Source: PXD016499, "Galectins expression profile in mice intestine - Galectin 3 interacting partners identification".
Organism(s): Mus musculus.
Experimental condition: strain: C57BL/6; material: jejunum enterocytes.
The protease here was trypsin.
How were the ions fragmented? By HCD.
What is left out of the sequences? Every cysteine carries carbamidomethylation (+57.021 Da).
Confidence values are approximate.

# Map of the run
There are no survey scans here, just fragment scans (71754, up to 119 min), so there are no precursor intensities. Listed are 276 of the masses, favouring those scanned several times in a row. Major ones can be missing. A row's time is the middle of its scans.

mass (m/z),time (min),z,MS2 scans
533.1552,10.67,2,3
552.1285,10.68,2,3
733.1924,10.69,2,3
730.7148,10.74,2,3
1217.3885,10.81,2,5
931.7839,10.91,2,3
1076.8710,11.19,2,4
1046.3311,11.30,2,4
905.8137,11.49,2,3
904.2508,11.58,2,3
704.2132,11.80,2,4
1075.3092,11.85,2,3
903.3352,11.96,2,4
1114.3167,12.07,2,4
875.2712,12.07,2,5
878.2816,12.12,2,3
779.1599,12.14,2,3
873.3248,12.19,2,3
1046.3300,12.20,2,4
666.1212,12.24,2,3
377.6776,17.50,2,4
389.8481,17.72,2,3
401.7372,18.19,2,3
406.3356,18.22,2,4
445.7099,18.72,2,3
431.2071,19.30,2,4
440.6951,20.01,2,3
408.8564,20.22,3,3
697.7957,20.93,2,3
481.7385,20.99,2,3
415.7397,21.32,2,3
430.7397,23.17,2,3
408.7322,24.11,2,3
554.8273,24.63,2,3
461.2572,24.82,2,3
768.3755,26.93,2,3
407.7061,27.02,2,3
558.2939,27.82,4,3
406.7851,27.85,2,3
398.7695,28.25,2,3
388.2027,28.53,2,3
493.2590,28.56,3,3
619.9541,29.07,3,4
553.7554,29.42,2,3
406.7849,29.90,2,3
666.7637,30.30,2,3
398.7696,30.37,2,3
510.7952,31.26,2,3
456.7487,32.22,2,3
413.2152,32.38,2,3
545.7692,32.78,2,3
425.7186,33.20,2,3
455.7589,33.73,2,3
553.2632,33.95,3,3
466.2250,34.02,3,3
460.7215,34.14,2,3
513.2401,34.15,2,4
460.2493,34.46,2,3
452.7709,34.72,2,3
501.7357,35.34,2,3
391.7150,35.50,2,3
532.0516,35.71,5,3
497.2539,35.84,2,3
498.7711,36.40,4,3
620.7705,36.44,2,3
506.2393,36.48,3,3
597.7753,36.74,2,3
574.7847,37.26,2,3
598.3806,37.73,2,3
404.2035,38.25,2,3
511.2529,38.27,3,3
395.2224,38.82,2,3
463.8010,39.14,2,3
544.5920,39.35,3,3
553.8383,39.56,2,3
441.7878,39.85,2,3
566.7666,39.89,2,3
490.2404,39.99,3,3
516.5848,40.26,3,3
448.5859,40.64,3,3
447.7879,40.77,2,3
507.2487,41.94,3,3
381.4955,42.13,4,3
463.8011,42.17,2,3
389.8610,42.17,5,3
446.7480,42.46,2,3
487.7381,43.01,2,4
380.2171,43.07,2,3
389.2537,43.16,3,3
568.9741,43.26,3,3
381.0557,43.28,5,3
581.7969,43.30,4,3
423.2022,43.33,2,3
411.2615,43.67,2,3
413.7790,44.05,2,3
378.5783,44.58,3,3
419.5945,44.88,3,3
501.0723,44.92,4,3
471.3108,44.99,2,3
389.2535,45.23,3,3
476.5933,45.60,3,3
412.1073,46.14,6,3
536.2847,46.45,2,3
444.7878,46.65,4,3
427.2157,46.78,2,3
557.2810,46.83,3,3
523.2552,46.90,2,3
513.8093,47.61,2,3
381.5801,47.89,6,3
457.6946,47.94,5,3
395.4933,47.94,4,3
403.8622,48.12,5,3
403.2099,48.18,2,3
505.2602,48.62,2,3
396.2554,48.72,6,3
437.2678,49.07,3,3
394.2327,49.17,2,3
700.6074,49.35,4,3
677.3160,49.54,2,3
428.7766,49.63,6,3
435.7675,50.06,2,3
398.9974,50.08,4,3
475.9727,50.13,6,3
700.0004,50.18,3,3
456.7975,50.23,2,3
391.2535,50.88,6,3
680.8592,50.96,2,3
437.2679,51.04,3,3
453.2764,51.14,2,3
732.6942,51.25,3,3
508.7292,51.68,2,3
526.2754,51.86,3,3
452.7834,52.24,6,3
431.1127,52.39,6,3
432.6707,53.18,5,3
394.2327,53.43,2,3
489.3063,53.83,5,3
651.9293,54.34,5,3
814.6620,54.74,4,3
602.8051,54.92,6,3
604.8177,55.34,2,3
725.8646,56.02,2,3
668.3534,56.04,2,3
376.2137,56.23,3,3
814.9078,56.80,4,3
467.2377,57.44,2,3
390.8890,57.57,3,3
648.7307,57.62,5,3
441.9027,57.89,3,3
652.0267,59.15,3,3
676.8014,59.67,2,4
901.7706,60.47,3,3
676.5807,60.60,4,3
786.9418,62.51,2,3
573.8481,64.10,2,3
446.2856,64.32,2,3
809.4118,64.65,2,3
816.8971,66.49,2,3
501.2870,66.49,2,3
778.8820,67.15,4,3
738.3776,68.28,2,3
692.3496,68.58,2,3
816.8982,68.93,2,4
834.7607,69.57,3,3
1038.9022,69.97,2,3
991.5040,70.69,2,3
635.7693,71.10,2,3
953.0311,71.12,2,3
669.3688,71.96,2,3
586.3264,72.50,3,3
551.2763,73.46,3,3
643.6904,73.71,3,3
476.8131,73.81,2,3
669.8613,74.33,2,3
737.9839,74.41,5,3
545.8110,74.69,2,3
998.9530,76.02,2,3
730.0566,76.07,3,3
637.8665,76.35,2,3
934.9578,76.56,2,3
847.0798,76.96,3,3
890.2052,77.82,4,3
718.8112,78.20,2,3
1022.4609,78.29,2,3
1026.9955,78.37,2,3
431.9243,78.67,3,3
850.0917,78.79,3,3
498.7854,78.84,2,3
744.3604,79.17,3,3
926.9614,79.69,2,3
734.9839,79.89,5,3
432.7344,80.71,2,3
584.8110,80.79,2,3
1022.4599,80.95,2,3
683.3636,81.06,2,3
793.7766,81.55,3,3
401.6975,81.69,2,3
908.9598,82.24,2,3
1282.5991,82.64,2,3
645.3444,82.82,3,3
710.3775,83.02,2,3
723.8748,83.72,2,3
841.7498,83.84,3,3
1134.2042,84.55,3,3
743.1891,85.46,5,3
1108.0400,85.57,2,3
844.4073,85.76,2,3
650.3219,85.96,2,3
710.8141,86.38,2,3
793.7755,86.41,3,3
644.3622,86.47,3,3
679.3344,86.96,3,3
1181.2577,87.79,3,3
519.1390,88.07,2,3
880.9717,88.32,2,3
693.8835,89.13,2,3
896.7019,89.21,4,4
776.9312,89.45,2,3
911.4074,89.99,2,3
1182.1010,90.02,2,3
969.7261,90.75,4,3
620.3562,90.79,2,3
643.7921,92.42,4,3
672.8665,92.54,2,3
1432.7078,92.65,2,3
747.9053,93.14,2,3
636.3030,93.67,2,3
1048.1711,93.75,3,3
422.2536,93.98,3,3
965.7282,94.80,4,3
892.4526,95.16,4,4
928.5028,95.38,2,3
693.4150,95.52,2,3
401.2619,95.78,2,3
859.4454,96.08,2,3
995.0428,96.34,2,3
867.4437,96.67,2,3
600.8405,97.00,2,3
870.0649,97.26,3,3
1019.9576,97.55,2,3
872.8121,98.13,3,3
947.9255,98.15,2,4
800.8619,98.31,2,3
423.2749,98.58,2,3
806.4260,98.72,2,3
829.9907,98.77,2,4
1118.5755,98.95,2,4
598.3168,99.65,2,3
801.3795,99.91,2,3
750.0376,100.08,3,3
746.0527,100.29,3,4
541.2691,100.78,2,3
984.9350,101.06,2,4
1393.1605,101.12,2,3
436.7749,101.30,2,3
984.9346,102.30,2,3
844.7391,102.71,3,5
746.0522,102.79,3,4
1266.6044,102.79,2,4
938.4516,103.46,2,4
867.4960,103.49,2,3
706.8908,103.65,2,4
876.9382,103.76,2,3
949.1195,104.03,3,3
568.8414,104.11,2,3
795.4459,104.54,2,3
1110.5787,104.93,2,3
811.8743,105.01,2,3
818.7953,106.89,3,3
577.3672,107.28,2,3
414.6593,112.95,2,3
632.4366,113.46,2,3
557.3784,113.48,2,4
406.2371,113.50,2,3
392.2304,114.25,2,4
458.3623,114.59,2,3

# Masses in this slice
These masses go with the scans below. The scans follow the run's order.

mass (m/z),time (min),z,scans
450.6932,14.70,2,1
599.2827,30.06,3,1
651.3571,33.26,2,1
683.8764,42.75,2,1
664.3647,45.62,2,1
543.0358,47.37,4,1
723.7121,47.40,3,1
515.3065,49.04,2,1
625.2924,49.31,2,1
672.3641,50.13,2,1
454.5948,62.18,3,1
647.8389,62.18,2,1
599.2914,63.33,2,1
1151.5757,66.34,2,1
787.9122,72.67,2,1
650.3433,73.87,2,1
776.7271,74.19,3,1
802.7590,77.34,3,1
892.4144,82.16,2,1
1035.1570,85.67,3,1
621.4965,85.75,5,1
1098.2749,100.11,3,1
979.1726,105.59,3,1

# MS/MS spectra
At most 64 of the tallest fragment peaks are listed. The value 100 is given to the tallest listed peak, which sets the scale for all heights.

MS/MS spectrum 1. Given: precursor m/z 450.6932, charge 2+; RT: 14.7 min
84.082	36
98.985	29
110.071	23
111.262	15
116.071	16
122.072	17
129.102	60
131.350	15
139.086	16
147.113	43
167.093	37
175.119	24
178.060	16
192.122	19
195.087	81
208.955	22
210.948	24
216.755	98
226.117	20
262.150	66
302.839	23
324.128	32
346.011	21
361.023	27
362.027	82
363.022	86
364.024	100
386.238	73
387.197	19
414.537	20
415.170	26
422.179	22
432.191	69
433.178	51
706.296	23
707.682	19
Peptide call: GHEAEDSR [very strong]
Annotation: y1 (175.119), y2 (262.150), y6 (706.296), y7(2+) (422.179), b2 (195.087), b3 (324.128), a2 (167.093), Imm-H (110.071)

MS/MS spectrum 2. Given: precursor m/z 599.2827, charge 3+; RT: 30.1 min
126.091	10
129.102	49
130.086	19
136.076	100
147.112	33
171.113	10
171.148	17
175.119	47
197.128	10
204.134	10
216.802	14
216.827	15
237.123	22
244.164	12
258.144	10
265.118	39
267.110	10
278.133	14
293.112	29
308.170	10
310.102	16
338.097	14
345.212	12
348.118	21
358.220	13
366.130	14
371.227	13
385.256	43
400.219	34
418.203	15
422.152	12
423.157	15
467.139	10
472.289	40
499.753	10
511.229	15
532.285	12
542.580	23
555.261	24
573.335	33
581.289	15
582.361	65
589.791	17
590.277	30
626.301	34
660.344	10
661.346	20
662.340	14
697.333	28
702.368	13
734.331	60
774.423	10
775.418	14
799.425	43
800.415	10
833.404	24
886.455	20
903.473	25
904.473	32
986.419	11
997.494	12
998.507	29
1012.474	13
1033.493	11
Peptide call: none found

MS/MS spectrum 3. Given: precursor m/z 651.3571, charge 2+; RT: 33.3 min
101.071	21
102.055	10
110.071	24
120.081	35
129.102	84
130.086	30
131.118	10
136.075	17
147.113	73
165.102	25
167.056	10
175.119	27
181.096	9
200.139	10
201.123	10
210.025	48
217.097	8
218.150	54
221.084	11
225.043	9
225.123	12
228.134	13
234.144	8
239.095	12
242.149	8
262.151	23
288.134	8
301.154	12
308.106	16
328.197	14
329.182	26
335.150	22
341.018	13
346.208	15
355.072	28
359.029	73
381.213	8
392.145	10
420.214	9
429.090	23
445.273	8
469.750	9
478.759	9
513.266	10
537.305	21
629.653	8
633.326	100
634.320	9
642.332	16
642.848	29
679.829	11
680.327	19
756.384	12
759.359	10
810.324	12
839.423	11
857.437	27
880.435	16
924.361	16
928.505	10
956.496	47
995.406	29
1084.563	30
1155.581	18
Peptide call: LDRLEETVQAK [very strong]
Annotation: y1 (147.113), y2 (218.150), y3 (346.208), y4 (445.273), y9(2+) (537.305), b6 (756.384), b7 (857.437), b8 (956.496), b8(2+) (478.759), b9 (1084.563), b10 (1155.581), y1-18 (129.102), y1-17 (130.086), y2-18 (200.139), y3-18 (328.197), y3-17 (329.182), b7-18 (839.423), b7-18(2+) (420.214), b8-18(2+) (469.750), a2 (201.123), a8 (928.505), p-17(2+) (642.848), Imm-Q (101.071), Imm-E (102.055)

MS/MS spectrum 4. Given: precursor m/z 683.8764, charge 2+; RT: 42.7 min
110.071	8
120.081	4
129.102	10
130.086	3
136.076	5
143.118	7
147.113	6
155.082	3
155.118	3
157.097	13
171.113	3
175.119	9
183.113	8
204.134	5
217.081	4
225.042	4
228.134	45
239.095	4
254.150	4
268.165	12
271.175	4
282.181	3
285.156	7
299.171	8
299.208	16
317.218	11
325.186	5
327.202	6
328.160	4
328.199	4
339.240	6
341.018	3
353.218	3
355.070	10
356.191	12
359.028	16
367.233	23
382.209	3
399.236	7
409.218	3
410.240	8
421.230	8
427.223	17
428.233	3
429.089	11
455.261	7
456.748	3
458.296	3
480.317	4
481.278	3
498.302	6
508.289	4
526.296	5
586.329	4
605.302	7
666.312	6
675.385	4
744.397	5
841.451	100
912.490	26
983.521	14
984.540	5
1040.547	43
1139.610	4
Peptide call: VGAVGAAPGTGSGPLR [very strong]
Annotation: y1 (175.119), y6 (586.329), y8 (744.397), y9 (841.451), y9(2+) (421.230), y10 (912.490), y10(2+) (456.748), y11 (983.521), y12 (1040.547), y13 (1139.610), b2 (157.097), b3 (228.134), b4 (327.202), b6 (455.261), b7 (526.296), y2-17 (271.175), b7-18 (508.289), a2 (129.102), a4 (299.208), a7 (498.302), int AV-28 (143.118), int PG (155.082), int AV (171.113), int GPL (268.165), int GAVG (285.156), int AVGA (299.171)

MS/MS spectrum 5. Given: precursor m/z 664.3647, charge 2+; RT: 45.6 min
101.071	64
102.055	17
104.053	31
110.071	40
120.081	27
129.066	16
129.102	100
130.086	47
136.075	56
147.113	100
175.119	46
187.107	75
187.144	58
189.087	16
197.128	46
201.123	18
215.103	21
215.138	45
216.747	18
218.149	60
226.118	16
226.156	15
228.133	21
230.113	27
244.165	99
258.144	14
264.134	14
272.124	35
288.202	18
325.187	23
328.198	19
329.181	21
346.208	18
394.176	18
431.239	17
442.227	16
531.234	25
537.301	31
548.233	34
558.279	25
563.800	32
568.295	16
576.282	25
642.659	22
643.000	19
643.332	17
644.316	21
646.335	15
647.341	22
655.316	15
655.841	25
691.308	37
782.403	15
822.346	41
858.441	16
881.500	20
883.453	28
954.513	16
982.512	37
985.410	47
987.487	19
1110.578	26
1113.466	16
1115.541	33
Against scan 3, this peptide measures about 26.02 Da heavier. Shared peaks include that scan's y1, y2, y3 and y9(2+). Shifted by that mass: scan 3's b6 to 782.403, b7 to 883.453, b8 to 982.512, b9 to 1110.578.
Peptide call: [+26.0157]-LDRLEETVQAK [moderate]
Annotation: y1 (147.113), y2 (218.149), y3 (346.208), y9(2+) (537.301), b6 (782.403), b7 (883.453), b7(2+) (442.227), b8 (982.512), b9 (1110.578), y1-18 (129.102), y1-17 (130.086), y2-17 (201.123), y3-18 (328.198), y3-17 (329.181), Imm-Q (101.071), Imm-E (102.055)

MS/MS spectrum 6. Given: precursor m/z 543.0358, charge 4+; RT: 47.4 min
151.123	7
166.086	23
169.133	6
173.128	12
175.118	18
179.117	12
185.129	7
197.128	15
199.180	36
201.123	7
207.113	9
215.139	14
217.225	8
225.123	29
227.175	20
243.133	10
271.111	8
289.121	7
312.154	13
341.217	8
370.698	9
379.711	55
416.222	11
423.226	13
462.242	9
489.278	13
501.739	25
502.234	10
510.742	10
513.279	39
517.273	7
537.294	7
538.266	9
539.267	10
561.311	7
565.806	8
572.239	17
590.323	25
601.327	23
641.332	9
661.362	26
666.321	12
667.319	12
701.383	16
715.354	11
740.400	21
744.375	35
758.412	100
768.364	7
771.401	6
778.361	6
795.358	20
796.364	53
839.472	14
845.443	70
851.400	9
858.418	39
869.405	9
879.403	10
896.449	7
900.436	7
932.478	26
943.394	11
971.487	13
Peptide call: GEFHTPVTVAGPHVVQPSGPR [very strong]
Annotation: y1 (175.118), y4 (416.222), y5 (513.279), y6 (641.332), y7 (740.400), y8 (839.472), y10(2+) (537.294), y11(2+) (565.806), y12(2+) (601.327), y14(2+) (701.383), b5 (572.239), b7 (768.364), b8 (869.405), b14(2+) (715.354), b8-18 (851.400)

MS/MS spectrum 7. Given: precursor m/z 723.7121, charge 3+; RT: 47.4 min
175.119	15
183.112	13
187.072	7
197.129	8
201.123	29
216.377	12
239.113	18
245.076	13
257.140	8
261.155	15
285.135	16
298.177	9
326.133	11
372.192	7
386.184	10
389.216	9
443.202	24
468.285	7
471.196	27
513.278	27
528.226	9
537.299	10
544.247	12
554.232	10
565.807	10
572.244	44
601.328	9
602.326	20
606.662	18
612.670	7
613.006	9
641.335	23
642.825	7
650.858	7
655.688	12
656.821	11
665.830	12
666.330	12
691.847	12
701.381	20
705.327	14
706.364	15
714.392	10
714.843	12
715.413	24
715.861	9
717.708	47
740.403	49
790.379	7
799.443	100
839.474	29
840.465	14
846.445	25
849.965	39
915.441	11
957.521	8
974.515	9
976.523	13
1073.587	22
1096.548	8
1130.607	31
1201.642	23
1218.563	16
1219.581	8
The same neutral mass as scan 6, in a different charge state and at about the same time. Recurring here: that scan's y5, y6, y7, y8, y10(2+), y11(2+), y12(2+) and y14(2+).
Peptide call: GEFHTPVTVAGPHVVQPSGPR [very strong]
Annotation: y1 (175.119), y5 (513.278), y5(2+) (257.140), y6 (641.335), y7 (740.403), y8 (839.474), y9 (976.523), y10 (1073.587), y10(2+) (537.299), y11 (1130.607), y11(2+) (565.807), y12 (1201.642), y12(2+) (601.328), y13(2+) (650.858), y14(2+) (701.381), y16(2+) (799.443), y17(2+) (849.965), y18(3+) (612.670), b2 (187.072), b4 (471.196), b5 (572.244), b11 (1096.548), b13(2+) (665.830), b5-18 (554.232), b13-18(2+) (656.821), b14-18(2+) (706.364), a4 (443.202), a5 (544.247), p-18(3+) (717.708), int VT-18 (183.112), int PV (197.129), int VT (201.123), int HT (239.113), int FH (285.135), int TPV (298.177), int FHT (386.184), y18(3+) isotope (613.006), b13(2+) isotope (666.330)
Probably co-isolated: EVDEQMLNVQNK [z=2] - y2 (261.155), y3 (389.216), y5 (602.326), y6 (715.413), y7 (846.445)

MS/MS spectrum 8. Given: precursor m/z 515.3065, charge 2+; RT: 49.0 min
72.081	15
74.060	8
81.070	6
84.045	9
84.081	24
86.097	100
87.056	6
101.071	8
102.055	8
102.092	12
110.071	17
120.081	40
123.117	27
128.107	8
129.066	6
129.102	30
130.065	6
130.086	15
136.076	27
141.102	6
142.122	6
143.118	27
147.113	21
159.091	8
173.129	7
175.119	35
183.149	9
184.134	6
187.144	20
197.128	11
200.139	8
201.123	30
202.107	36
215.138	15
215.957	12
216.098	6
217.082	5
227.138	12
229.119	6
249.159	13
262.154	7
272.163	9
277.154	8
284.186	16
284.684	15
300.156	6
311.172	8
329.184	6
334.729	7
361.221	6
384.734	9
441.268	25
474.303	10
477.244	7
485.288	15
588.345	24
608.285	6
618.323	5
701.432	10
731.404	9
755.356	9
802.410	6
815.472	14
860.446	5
Peptide call: LTNLNLVSR [very strong]
Annotation: y1 (175.119), y2 (262.154), y3 (361.221), y4 (474.303), y5 (588.345), y6 (701.432), y7 (815.472), b2 (215.138), b3 (329.184), b2-18 (197.128), b3-18 (311.172), a2 (187.144), Imm-V (72.081), Imm-T (74.060), Imm-L/I (86.097), Imm-N (87.056)

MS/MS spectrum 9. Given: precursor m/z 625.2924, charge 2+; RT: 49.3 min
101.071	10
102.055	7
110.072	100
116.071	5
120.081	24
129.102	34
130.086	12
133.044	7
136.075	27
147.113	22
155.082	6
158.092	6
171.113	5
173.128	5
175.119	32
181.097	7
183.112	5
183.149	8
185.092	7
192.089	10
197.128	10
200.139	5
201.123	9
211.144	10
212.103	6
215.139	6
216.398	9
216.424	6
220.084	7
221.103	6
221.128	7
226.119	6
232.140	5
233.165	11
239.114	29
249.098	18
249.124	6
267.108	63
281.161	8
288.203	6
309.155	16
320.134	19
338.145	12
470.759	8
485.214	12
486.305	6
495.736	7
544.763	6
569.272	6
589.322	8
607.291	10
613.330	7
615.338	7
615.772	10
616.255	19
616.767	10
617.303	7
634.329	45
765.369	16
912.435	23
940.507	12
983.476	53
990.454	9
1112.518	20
Peptide call: HEAFMPFSAGR [very strong]
Annotation: y1 (175.119), y2 (232.140), y6 (634.329), y7 (765.369), y8 (912.435), y9 (983.476), y10 (1112.518), b2 (267.108), b3 (338.145), b4 (485.214), b5 (616.255), y1-17 (158.092), y6-17 (617.303), y6-17(2+) (309.155), b2-18 (249.098), b3-18 (320.134), a2 (239.114), Imm-E (102.055), Imm-H (110.072), Imm-F (120.081)

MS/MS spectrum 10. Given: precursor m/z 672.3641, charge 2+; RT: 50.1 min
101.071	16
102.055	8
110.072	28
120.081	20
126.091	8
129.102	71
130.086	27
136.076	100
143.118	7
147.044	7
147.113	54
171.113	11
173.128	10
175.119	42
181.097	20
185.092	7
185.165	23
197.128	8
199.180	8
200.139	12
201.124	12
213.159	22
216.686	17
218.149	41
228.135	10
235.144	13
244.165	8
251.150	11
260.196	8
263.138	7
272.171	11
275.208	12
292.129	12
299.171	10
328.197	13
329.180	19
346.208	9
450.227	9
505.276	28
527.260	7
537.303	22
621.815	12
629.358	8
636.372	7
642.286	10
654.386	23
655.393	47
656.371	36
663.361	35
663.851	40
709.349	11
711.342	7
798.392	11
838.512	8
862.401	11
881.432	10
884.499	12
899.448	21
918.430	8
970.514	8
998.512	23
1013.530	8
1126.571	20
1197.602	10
Against scan 3, the neutral mass is about 42.01 Da heavier. Shared peaks include scan 3's y1, y2, y3 and y9(2+). Shifted by that mass: that scan's b6 to 798.392, b7 to 899.448, b8 to 998.512, b9 to 1126.571, b10 to 1197.602.
Peptide call: [+42.0106]-LDRLEETVQAK [moderate]
Annotation: y1 (147.113), y2 (218.149), y3 (346.208), y9(2+) (537.303), b6 (798.392), b7 (899.448), b7(2+) (450.227), b8 (998.512), b9 (1126.571), b10 (1197.602), y1-18 (129.102), y1-17 (130.086), y2-18 (200.139), y2-17 (201.124), y3-18 (328.197), y3-17 (329.180), b7-18 (881.432), a8 (970.514), p-18(2+) (663.361), p-17(2+) (663.851), int VQA (299.171), Imm-Q (101.071), Imm-E (102.055)

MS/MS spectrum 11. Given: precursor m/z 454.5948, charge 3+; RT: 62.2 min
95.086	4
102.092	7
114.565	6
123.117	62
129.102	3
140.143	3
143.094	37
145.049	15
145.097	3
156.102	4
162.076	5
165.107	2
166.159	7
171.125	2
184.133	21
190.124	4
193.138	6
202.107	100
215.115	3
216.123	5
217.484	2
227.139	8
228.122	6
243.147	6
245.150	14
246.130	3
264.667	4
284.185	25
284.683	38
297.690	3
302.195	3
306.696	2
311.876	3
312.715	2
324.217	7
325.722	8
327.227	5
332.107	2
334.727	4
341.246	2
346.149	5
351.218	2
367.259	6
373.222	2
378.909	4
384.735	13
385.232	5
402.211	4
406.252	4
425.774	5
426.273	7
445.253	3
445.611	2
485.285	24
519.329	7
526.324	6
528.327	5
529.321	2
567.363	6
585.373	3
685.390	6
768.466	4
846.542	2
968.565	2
Peptide call: ATDDITLLPFKK [weak]
Annotation: y4 (519.329), y7 (846.542), y1-18 (129.102), y9-17(2+) (529.321), a2 (145.097)

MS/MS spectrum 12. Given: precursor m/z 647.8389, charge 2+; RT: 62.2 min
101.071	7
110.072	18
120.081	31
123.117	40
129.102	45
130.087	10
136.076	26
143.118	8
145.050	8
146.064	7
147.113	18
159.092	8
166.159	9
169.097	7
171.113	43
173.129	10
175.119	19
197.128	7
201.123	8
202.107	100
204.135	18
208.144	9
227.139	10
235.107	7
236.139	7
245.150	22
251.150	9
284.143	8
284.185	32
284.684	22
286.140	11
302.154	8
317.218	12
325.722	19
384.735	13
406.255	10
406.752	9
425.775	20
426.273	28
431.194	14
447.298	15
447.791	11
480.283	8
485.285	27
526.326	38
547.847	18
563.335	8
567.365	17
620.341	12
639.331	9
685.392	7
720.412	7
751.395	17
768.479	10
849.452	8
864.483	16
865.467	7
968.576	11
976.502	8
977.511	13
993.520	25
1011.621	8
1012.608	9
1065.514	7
Peptide call: [+42.0106]-MKEIAEAYLGK [strong]
Annotation: y1 (147.113), y2 (204.135), y3 (317.218), y4 (480.283), y7 (751.395), y8 (864.483), y9 (993.520), b2 (302.154), b3 (431.194), y1-18 (129.102), y1-17 (130.087), y9-17 (976.502), b2-18 (284.143), a1 (146.064), p-17(2+) (639.331), Imm-Y (136.076)

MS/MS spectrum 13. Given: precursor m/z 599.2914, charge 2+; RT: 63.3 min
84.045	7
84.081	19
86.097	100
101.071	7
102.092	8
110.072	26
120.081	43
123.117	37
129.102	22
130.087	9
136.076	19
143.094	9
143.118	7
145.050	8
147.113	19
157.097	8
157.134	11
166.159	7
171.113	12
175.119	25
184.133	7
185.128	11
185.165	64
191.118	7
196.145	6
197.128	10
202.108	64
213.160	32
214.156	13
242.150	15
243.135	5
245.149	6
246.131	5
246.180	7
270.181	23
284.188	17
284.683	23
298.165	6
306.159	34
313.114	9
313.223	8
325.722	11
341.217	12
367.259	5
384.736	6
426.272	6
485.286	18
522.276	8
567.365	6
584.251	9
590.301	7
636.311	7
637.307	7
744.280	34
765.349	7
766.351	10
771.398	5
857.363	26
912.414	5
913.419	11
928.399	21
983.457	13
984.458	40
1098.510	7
Peptide call: VGLAICYDMR [very strong]
Annotation: y1 (175.119), y2 (306.159), y4 (584.251), y5 (744.280), y6 (857.363), y7 (928.399), y9 (1098.510), b2 (157.097), b3 (270.181), b4 (341.217), a2 (129.102), a4 (313.223), int GLA (242.150), Imm-L/I (86.097), Imm-Y (136.076)

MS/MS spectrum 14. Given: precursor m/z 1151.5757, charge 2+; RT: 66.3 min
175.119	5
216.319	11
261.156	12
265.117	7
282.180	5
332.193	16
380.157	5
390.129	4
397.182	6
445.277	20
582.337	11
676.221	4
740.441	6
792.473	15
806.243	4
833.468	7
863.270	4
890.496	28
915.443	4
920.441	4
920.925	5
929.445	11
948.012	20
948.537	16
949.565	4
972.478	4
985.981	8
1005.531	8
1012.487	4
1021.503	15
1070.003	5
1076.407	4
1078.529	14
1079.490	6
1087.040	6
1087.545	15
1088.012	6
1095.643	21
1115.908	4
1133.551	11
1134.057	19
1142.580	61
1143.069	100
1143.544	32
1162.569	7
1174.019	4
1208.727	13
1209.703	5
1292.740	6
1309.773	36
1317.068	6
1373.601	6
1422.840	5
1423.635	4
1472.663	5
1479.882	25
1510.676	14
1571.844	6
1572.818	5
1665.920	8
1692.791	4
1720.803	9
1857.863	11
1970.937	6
Peptide call: EYDDNGEGITIFRPLHLANK [very strong]
Annotation: y2 (261.156), y3 (332.193), y4 (445.277), y5 (582.337), y7 (792.473), y9 (1095.643), y10 (1208.727), y11 (1309.773), y12 (1422.840), y13 (1479.882), y13(2+) (740.441), y15 (1665.920), y15(2+) (833.468), y16(2+) (890.496), y17(2+) (948.012), y18(2+) (1005.531), y19(2+) (1087.040), b13 (1510.676), b15 (1720.803), b16 (1857.863), b16(2+) (929.445), b17 (1970.937), b17(2+) (985.981), b18(2+) (1021.503), b19(2+) (1078.529), y11-17 (1292.740), b3-18 (390.129), b6-18 (676.221), b7-17 (806.243), b8-17 (863.270), b10-18 (1076.407), b16-18(2+) (920.441), b16-17(2+) (920.925), b18-18(2+) (1012.487), b19-17(2+) (1070.003), a2 (265.117), p-18(2+) (1142.580), p-17(2+) (1143.069), y19(2+) isotope (1087.545)

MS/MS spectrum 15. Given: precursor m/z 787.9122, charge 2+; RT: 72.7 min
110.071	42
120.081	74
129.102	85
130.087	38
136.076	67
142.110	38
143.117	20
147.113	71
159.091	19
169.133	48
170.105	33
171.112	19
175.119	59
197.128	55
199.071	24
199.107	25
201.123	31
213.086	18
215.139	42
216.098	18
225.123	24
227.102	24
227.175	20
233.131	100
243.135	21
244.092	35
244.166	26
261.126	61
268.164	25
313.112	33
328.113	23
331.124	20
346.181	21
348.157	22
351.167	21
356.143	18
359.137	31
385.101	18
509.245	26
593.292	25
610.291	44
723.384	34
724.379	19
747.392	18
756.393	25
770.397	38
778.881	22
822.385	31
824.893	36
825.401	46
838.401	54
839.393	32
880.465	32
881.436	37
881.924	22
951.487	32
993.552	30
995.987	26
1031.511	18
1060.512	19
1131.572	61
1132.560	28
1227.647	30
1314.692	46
Peptide call: M[+15.9949]LSSFLTEDLFKK [strong]
Annotation: y1 (147.113), y7 (880.465), y8 (993.552), y10 (1227.647), y11 (1314.692), b2 (261.126), b3 (348.157), y1-18 (129.102), y1-17 (130.087), b2-64 (197.128), a2 (233.131), Imm-F (120.081)

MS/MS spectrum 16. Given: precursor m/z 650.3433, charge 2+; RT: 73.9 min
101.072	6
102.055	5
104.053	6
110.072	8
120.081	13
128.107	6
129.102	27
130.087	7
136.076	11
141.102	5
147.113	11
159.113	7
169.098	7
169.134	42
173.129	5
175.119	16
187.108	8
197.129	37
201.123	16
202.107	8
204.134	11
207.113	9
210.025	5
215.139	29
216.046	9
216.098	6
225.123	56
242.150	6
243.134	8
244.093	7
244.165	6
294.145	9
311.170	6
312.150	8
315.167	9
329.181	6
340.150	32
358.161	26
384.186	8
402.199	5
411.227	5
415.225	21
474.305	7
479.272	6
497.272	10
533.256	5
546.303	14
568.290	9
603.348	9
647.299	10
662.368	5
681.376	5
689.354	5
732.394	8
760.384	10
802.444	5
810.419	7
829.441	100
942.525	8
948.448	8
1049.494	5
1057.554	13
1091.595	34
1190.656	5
Peptide call: ELDLPEELVSR [very strong]
Annotation: y1 (175.119), y4 (474.305), y5 (603.348), y6 (732.394), y7 (829.441), y7(2+) (415.225), y8 (942.525), y9 (1057.554), b2 (243.134), b3 (358.161), b2-18 (225.123), b3-18 (340.150), a1 (102.055), a2 (215.139), int VS-28 (159.113), int VS-18 (169.098), int VS (187.108)

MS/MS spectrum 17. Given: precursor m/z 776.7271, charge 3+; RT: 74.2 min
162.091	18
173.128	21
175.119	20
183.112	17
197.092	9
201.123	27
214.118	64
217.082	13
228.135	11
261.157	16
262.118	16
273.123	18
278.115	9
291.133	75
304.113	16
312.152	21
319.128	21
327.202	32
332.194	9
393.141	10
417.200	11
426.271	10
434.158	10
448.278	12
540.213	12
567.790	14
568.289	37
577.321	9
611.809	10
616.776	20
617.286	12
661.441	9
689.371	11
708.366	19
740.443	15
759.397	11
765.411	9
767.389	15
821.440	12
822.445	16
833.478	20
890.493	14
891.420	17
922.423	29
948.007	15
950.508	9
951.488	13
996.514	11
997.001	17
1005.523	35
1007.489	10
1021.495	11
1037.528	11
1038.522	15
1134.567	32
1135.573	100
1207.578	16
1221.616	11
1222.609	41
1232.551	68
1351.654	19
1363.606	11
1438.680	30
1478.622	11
Peptide call: [+26.0157]-EYDDNGEGITIFRPLHLANK [very weak]
Annotation: y2 (261.157), y3 (332.194), y13(2+) (740.443), y15(2+) (833.478), y16(2+) (890.493), y17(2+) (948.007), y18(2+) (1005.523), b2 (319.128), b3 (434.158), y18-18(2+) (996.514), y18-17(2+) (997.001), a2 (291.133)

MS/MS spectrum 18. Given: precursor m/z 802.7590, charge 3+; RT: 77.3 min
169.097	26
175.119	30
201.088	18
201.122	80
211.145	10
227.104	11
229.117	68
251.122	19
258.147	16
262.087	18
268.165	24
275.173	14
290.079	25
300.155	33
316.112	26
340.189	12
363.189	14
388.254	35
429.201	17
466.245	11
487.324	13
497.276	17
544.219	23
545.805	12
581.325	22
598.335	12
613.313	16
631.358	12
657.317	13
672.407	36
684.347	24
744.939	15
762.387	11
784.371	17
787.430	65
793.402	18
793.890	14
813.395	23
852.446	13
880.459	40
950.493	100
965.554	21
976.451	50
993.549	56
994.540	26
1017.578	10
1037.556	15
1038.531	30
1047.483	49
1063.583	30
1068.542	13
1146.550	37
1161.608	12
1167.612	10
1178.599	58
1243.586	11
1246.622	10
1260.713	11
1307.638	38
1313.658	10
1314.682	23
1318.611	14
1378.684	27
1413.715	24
Peptide call: VVQRDPGQLPAVVAYEAFYQR [very strong]
Annotation: y1 (175.119), y3 (466.245), y4 (613.313), y5 (684.347), y6 (813.395), y7 (976.451), y8 (1047.483), y9 (1146.550), y12 (1413.715), b5 (598.335), b8 (880.459), b9 (993.549), b9(2+) (497.276), b10(2+) (545.805), b11(2+) (581.325), b12 (1260.713), a9 (965.554), int PAV (268.165)

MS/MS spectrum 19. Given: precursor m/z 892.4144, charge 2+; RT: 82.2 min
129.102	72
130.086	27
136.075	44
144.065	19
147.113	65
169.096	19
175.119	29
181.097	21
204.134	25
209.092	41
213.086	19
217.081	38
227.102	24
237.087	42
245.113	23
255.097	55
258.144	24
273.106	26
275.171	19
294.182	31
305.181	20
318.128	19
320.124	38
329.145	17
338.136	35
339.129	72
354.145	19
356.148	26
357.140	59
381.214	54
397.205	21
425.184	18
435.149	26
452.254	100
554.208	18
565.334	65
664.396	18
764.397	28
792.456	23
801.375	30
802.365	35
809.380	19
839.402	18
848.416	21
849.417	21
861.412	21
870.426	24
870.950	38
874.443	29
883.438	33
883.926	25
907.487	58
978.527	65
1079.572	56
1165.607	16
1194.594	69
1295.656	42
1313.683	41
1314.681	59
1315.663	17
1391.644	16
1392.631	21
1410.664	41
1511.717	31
Peptide call: [+42.0106]-ETTDTDTADQVIASFK [moderate]
Annotation: y1 (147.113), y2 (294.182), y3 (381.214), y4 (452.254), y5 (565.334), y6 (664.396), y7 (792.456), y8 (907.487), y9 (978.527), y10 (1079.572), y11 (1194.594), y12 (1295.656), y13 (1410.664), y14 (1511.717), b2 (273.106), y1-18 (129.102), y1-17 (130.086), b2-18 (255.097), b3-18 (356.148), a1 (144.065), a2 (245.113), int TD (217.081), int TTD (318.128)

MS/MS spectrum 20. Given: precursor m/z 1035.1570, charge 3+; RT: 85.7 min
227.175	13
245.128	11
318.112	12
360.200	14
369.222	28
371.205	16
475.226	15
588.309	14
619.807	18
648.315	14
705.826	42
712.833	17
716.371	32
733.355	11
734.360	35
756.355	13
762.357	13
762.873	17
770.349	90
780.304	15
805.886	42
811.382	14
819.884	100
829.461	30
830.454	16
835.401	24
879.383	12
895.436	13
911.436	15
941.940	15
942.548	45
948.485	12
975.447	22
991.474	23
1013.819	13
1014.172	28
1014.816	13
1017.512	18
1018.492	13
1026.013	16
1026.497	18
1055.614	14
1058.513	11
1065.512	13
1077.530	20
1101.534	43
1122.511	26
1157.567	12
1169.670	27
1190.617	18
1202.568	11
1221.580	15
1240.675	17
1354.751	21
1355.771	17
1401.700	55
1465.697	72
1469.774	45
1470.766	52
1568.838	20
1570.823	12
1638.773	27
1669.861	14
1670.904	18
Peptide call: DVRPPHVNADHGDEVPFVFGSFFWGM[+15.9949]K [strong]
Annotation: y8 (975.447), y9 (1122.511), y10 (1221.580), y12 (1465.697), y12(2+) (733.355), b3 (371.205), b10 (1101.534), b11(2+) (619.807), b12(2+) (648.315), b13(2+) (705.826), b14(2+) (770.349), b15 (1638.773), b15(2+) (819.884), b17(2+) (941.940), b18(2+) (991.474), y8-64 (911.436), y9-64 (1058.513), y12-64 (1401.700), b15-17(2+) (811.382), p-64(3+) (1013.819)
Probably co-isolated: ILTATVDNANILLQIDNAR [z=2] - b2 (227.175), y3 (360.200), y4 (475.226), y5 (588.309), y6 (716.371), y9 (1055.614), y10 (1169.670), y12 (1354.751), y13 (1469.774), y14 (1568.838)

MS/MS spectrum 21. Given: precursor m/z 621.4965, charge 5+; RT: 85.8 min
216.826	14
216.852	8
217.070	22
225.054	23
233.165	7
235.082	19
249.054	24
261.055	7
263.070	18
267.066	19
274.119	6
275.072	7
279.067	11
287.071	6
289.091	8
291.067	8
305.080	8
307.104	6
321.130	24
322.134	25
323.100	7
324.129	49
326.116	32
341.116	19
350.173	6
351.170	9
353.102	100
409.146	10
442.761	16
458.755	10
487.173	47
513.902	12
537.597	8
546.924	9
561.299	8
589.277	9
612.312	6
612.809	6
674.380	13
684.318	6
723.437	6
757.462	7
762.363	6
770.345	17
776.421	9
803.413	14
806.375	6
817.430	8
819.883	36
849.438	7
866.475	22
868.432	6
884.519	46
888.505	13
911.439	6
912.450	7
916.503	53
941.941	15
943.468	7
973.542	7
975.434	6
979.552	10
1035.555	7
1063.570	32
The same neutral mass as scan 20, in a different charge state and at about the same time. Shared peaks include that scan's b14(2+), b15(2+), b17(2+) and y8.
Peptide call: DVRPPHVNADHGDEVPFVFGSFFWGM[+15.9949]K [weak]
Annotation: y3 (351.170), y5 (684.318), y8 (975.434), b14(2+) (770.345), b14(3+) (513.902), b15(2+) (819.883), b15(3+) (546.924), b17(2+) (941.941), y8-64 (911.439)

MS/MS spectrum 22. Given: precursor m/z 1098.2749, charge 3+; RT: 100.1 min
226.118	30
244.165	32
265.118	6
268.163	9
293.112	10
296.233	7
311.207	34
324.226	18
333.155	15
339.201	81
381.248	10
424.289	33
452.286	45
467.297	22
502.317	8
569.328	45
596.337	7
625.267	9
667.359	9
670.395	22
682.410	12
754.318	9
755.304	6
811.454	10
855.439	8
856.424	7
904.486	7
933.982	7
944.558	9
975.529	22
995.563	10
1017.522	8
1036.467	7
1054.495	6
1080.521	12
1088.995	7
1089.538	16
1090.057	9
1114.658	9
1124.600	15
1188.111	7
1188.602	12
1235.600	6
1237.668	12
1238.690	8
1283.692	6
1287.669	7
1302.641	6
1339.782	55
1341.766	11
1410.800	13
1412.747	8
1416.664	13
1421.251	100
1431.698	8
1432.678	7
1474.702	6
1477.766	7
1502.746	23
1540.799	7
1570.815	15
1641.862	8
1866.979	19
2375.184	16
Peptide call: GAPIIPVAAKPGGPEAPETEAPQGISELIELLK [strong]
Annotation: y4 (502.317), y8 (944.558), y10 (1114.658), y12 (1339.782), y12(2+) (670.395), y13 (1410.800), y17 (1866.979), y17(2+) (933.982), y23 (2375.184), y23(2+) (1188.111), y25(2+) (1287.669), y28(2+) (1421.251), y29(2+) (1477.766), b3 (226.118), b4 (339.201), b5 (452.286), b23(2+) (1090.057), y28-17(2+) (1412.747), b22-17(2+) (1017.522), a4 (311.207), a5 (424.289), int PVA (268.163), int PII (324.226), int IPVA (381.248), int PVAAK (467.297), y23(2+) isotope (1188.602)
Probably co-isolated: EYFGQFGEIEAIELPIDPK [z=2] - y2 (244.165), b2 (293.112), y5 (569.328), y6 (682.410), y9 (995.563), y14 (1570.815)

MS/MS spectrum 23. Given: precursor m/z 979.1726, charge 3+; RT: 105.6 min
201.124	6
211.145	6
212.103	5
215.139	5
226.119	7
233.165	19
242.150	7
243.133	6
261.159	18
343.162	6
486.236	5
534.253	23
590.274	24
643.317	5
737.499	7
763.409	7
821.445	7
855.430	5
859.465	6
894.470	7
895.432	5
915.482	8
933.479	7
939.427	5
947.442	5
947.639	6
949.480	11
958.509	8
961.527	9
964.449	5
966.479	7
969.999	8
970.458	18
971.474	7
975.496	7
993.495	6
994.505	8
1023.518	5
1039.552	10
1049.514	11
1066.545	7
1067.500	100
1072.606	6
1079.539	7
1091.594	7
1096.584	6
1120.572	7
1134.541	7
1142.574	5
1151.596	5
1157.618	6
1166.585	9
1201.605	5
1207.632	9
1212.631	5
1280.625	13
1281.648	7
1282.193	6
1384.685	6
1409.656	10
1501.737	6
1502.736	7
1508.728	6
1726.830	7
Peptide call: FLQNFLLYGIAFVENVPPTEEHTEK [strong]
Annotation: y5 (643.317), y8 (970.458), y9 (1067.500), y9(2+) (534.253), y10 (1166.585), y11 (1280.625), y12 (1409.656), y13 (1508.728), y15 (1726.830), b2 (261.159), b6 (763.409), b8 (1039.552), b9 (1096.584), b4-17 (486.236), b7-17 (859.465), b9-17 (1079.539), a2 (233.165), int LQ (242.150), int VEN (343.162)

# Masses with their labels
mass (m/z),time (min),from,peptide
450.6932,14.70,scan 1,GHEAEDSR
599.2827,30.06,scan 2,not assigned
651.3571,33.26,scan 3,LDRLEETVQAK
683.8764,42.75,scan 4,VGAVGAAPGTGSGPLR
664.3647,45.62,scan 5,[+26.0157]-LDRLEETVQAK (uncertain)
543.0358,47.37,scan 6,GEFHTPVTVAGPHVVQPSGPR
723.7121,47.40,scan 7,GEFHTPVTVAGPHVVQPSGPR
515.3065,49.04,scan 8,LTNLNLVSR
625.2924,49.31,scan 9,HEAFMPFSAGR
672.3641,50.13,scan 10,[+42.0106]-LDRLEETVQAK (uncertain)
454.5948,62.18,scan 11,ATDDITLLPFKK (uncertain)
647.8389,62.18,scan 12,[+42.0106]-MKEIAEAYLGK
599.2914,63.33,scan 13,VGLAICYDMR
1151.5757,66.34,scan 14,EYDDNGEGITIFRPLHLANK
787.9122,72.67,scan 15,M[+15.9949]LSSFLTEDLFKK
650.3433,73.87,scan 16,ELDLPEELVSR
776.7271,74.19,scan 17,[+26.0157]-EYDDNGEGITIFRPLHLANK (only a guess)
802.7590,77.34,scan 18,VVQRDPGQLPAVVAYEAFYQR
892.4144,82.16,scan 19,[+42.0106]-ETTDTDTADQVIASFK (uncertain)
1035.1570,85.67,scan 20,DVRPPHVNADHGDEVPFVFGSFFWGM[+15.9949]K
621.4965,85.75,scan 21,DVRPPHVNADHGDEVPFVFGSFFWGM[+15.9949]K (uncertain)
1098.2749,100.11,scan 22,GAPIIPVAAKPGGPEAPETEAPQGISELIELLK
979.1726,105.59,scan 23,FLQNFLLYGIAFVENVPPTEEHTEK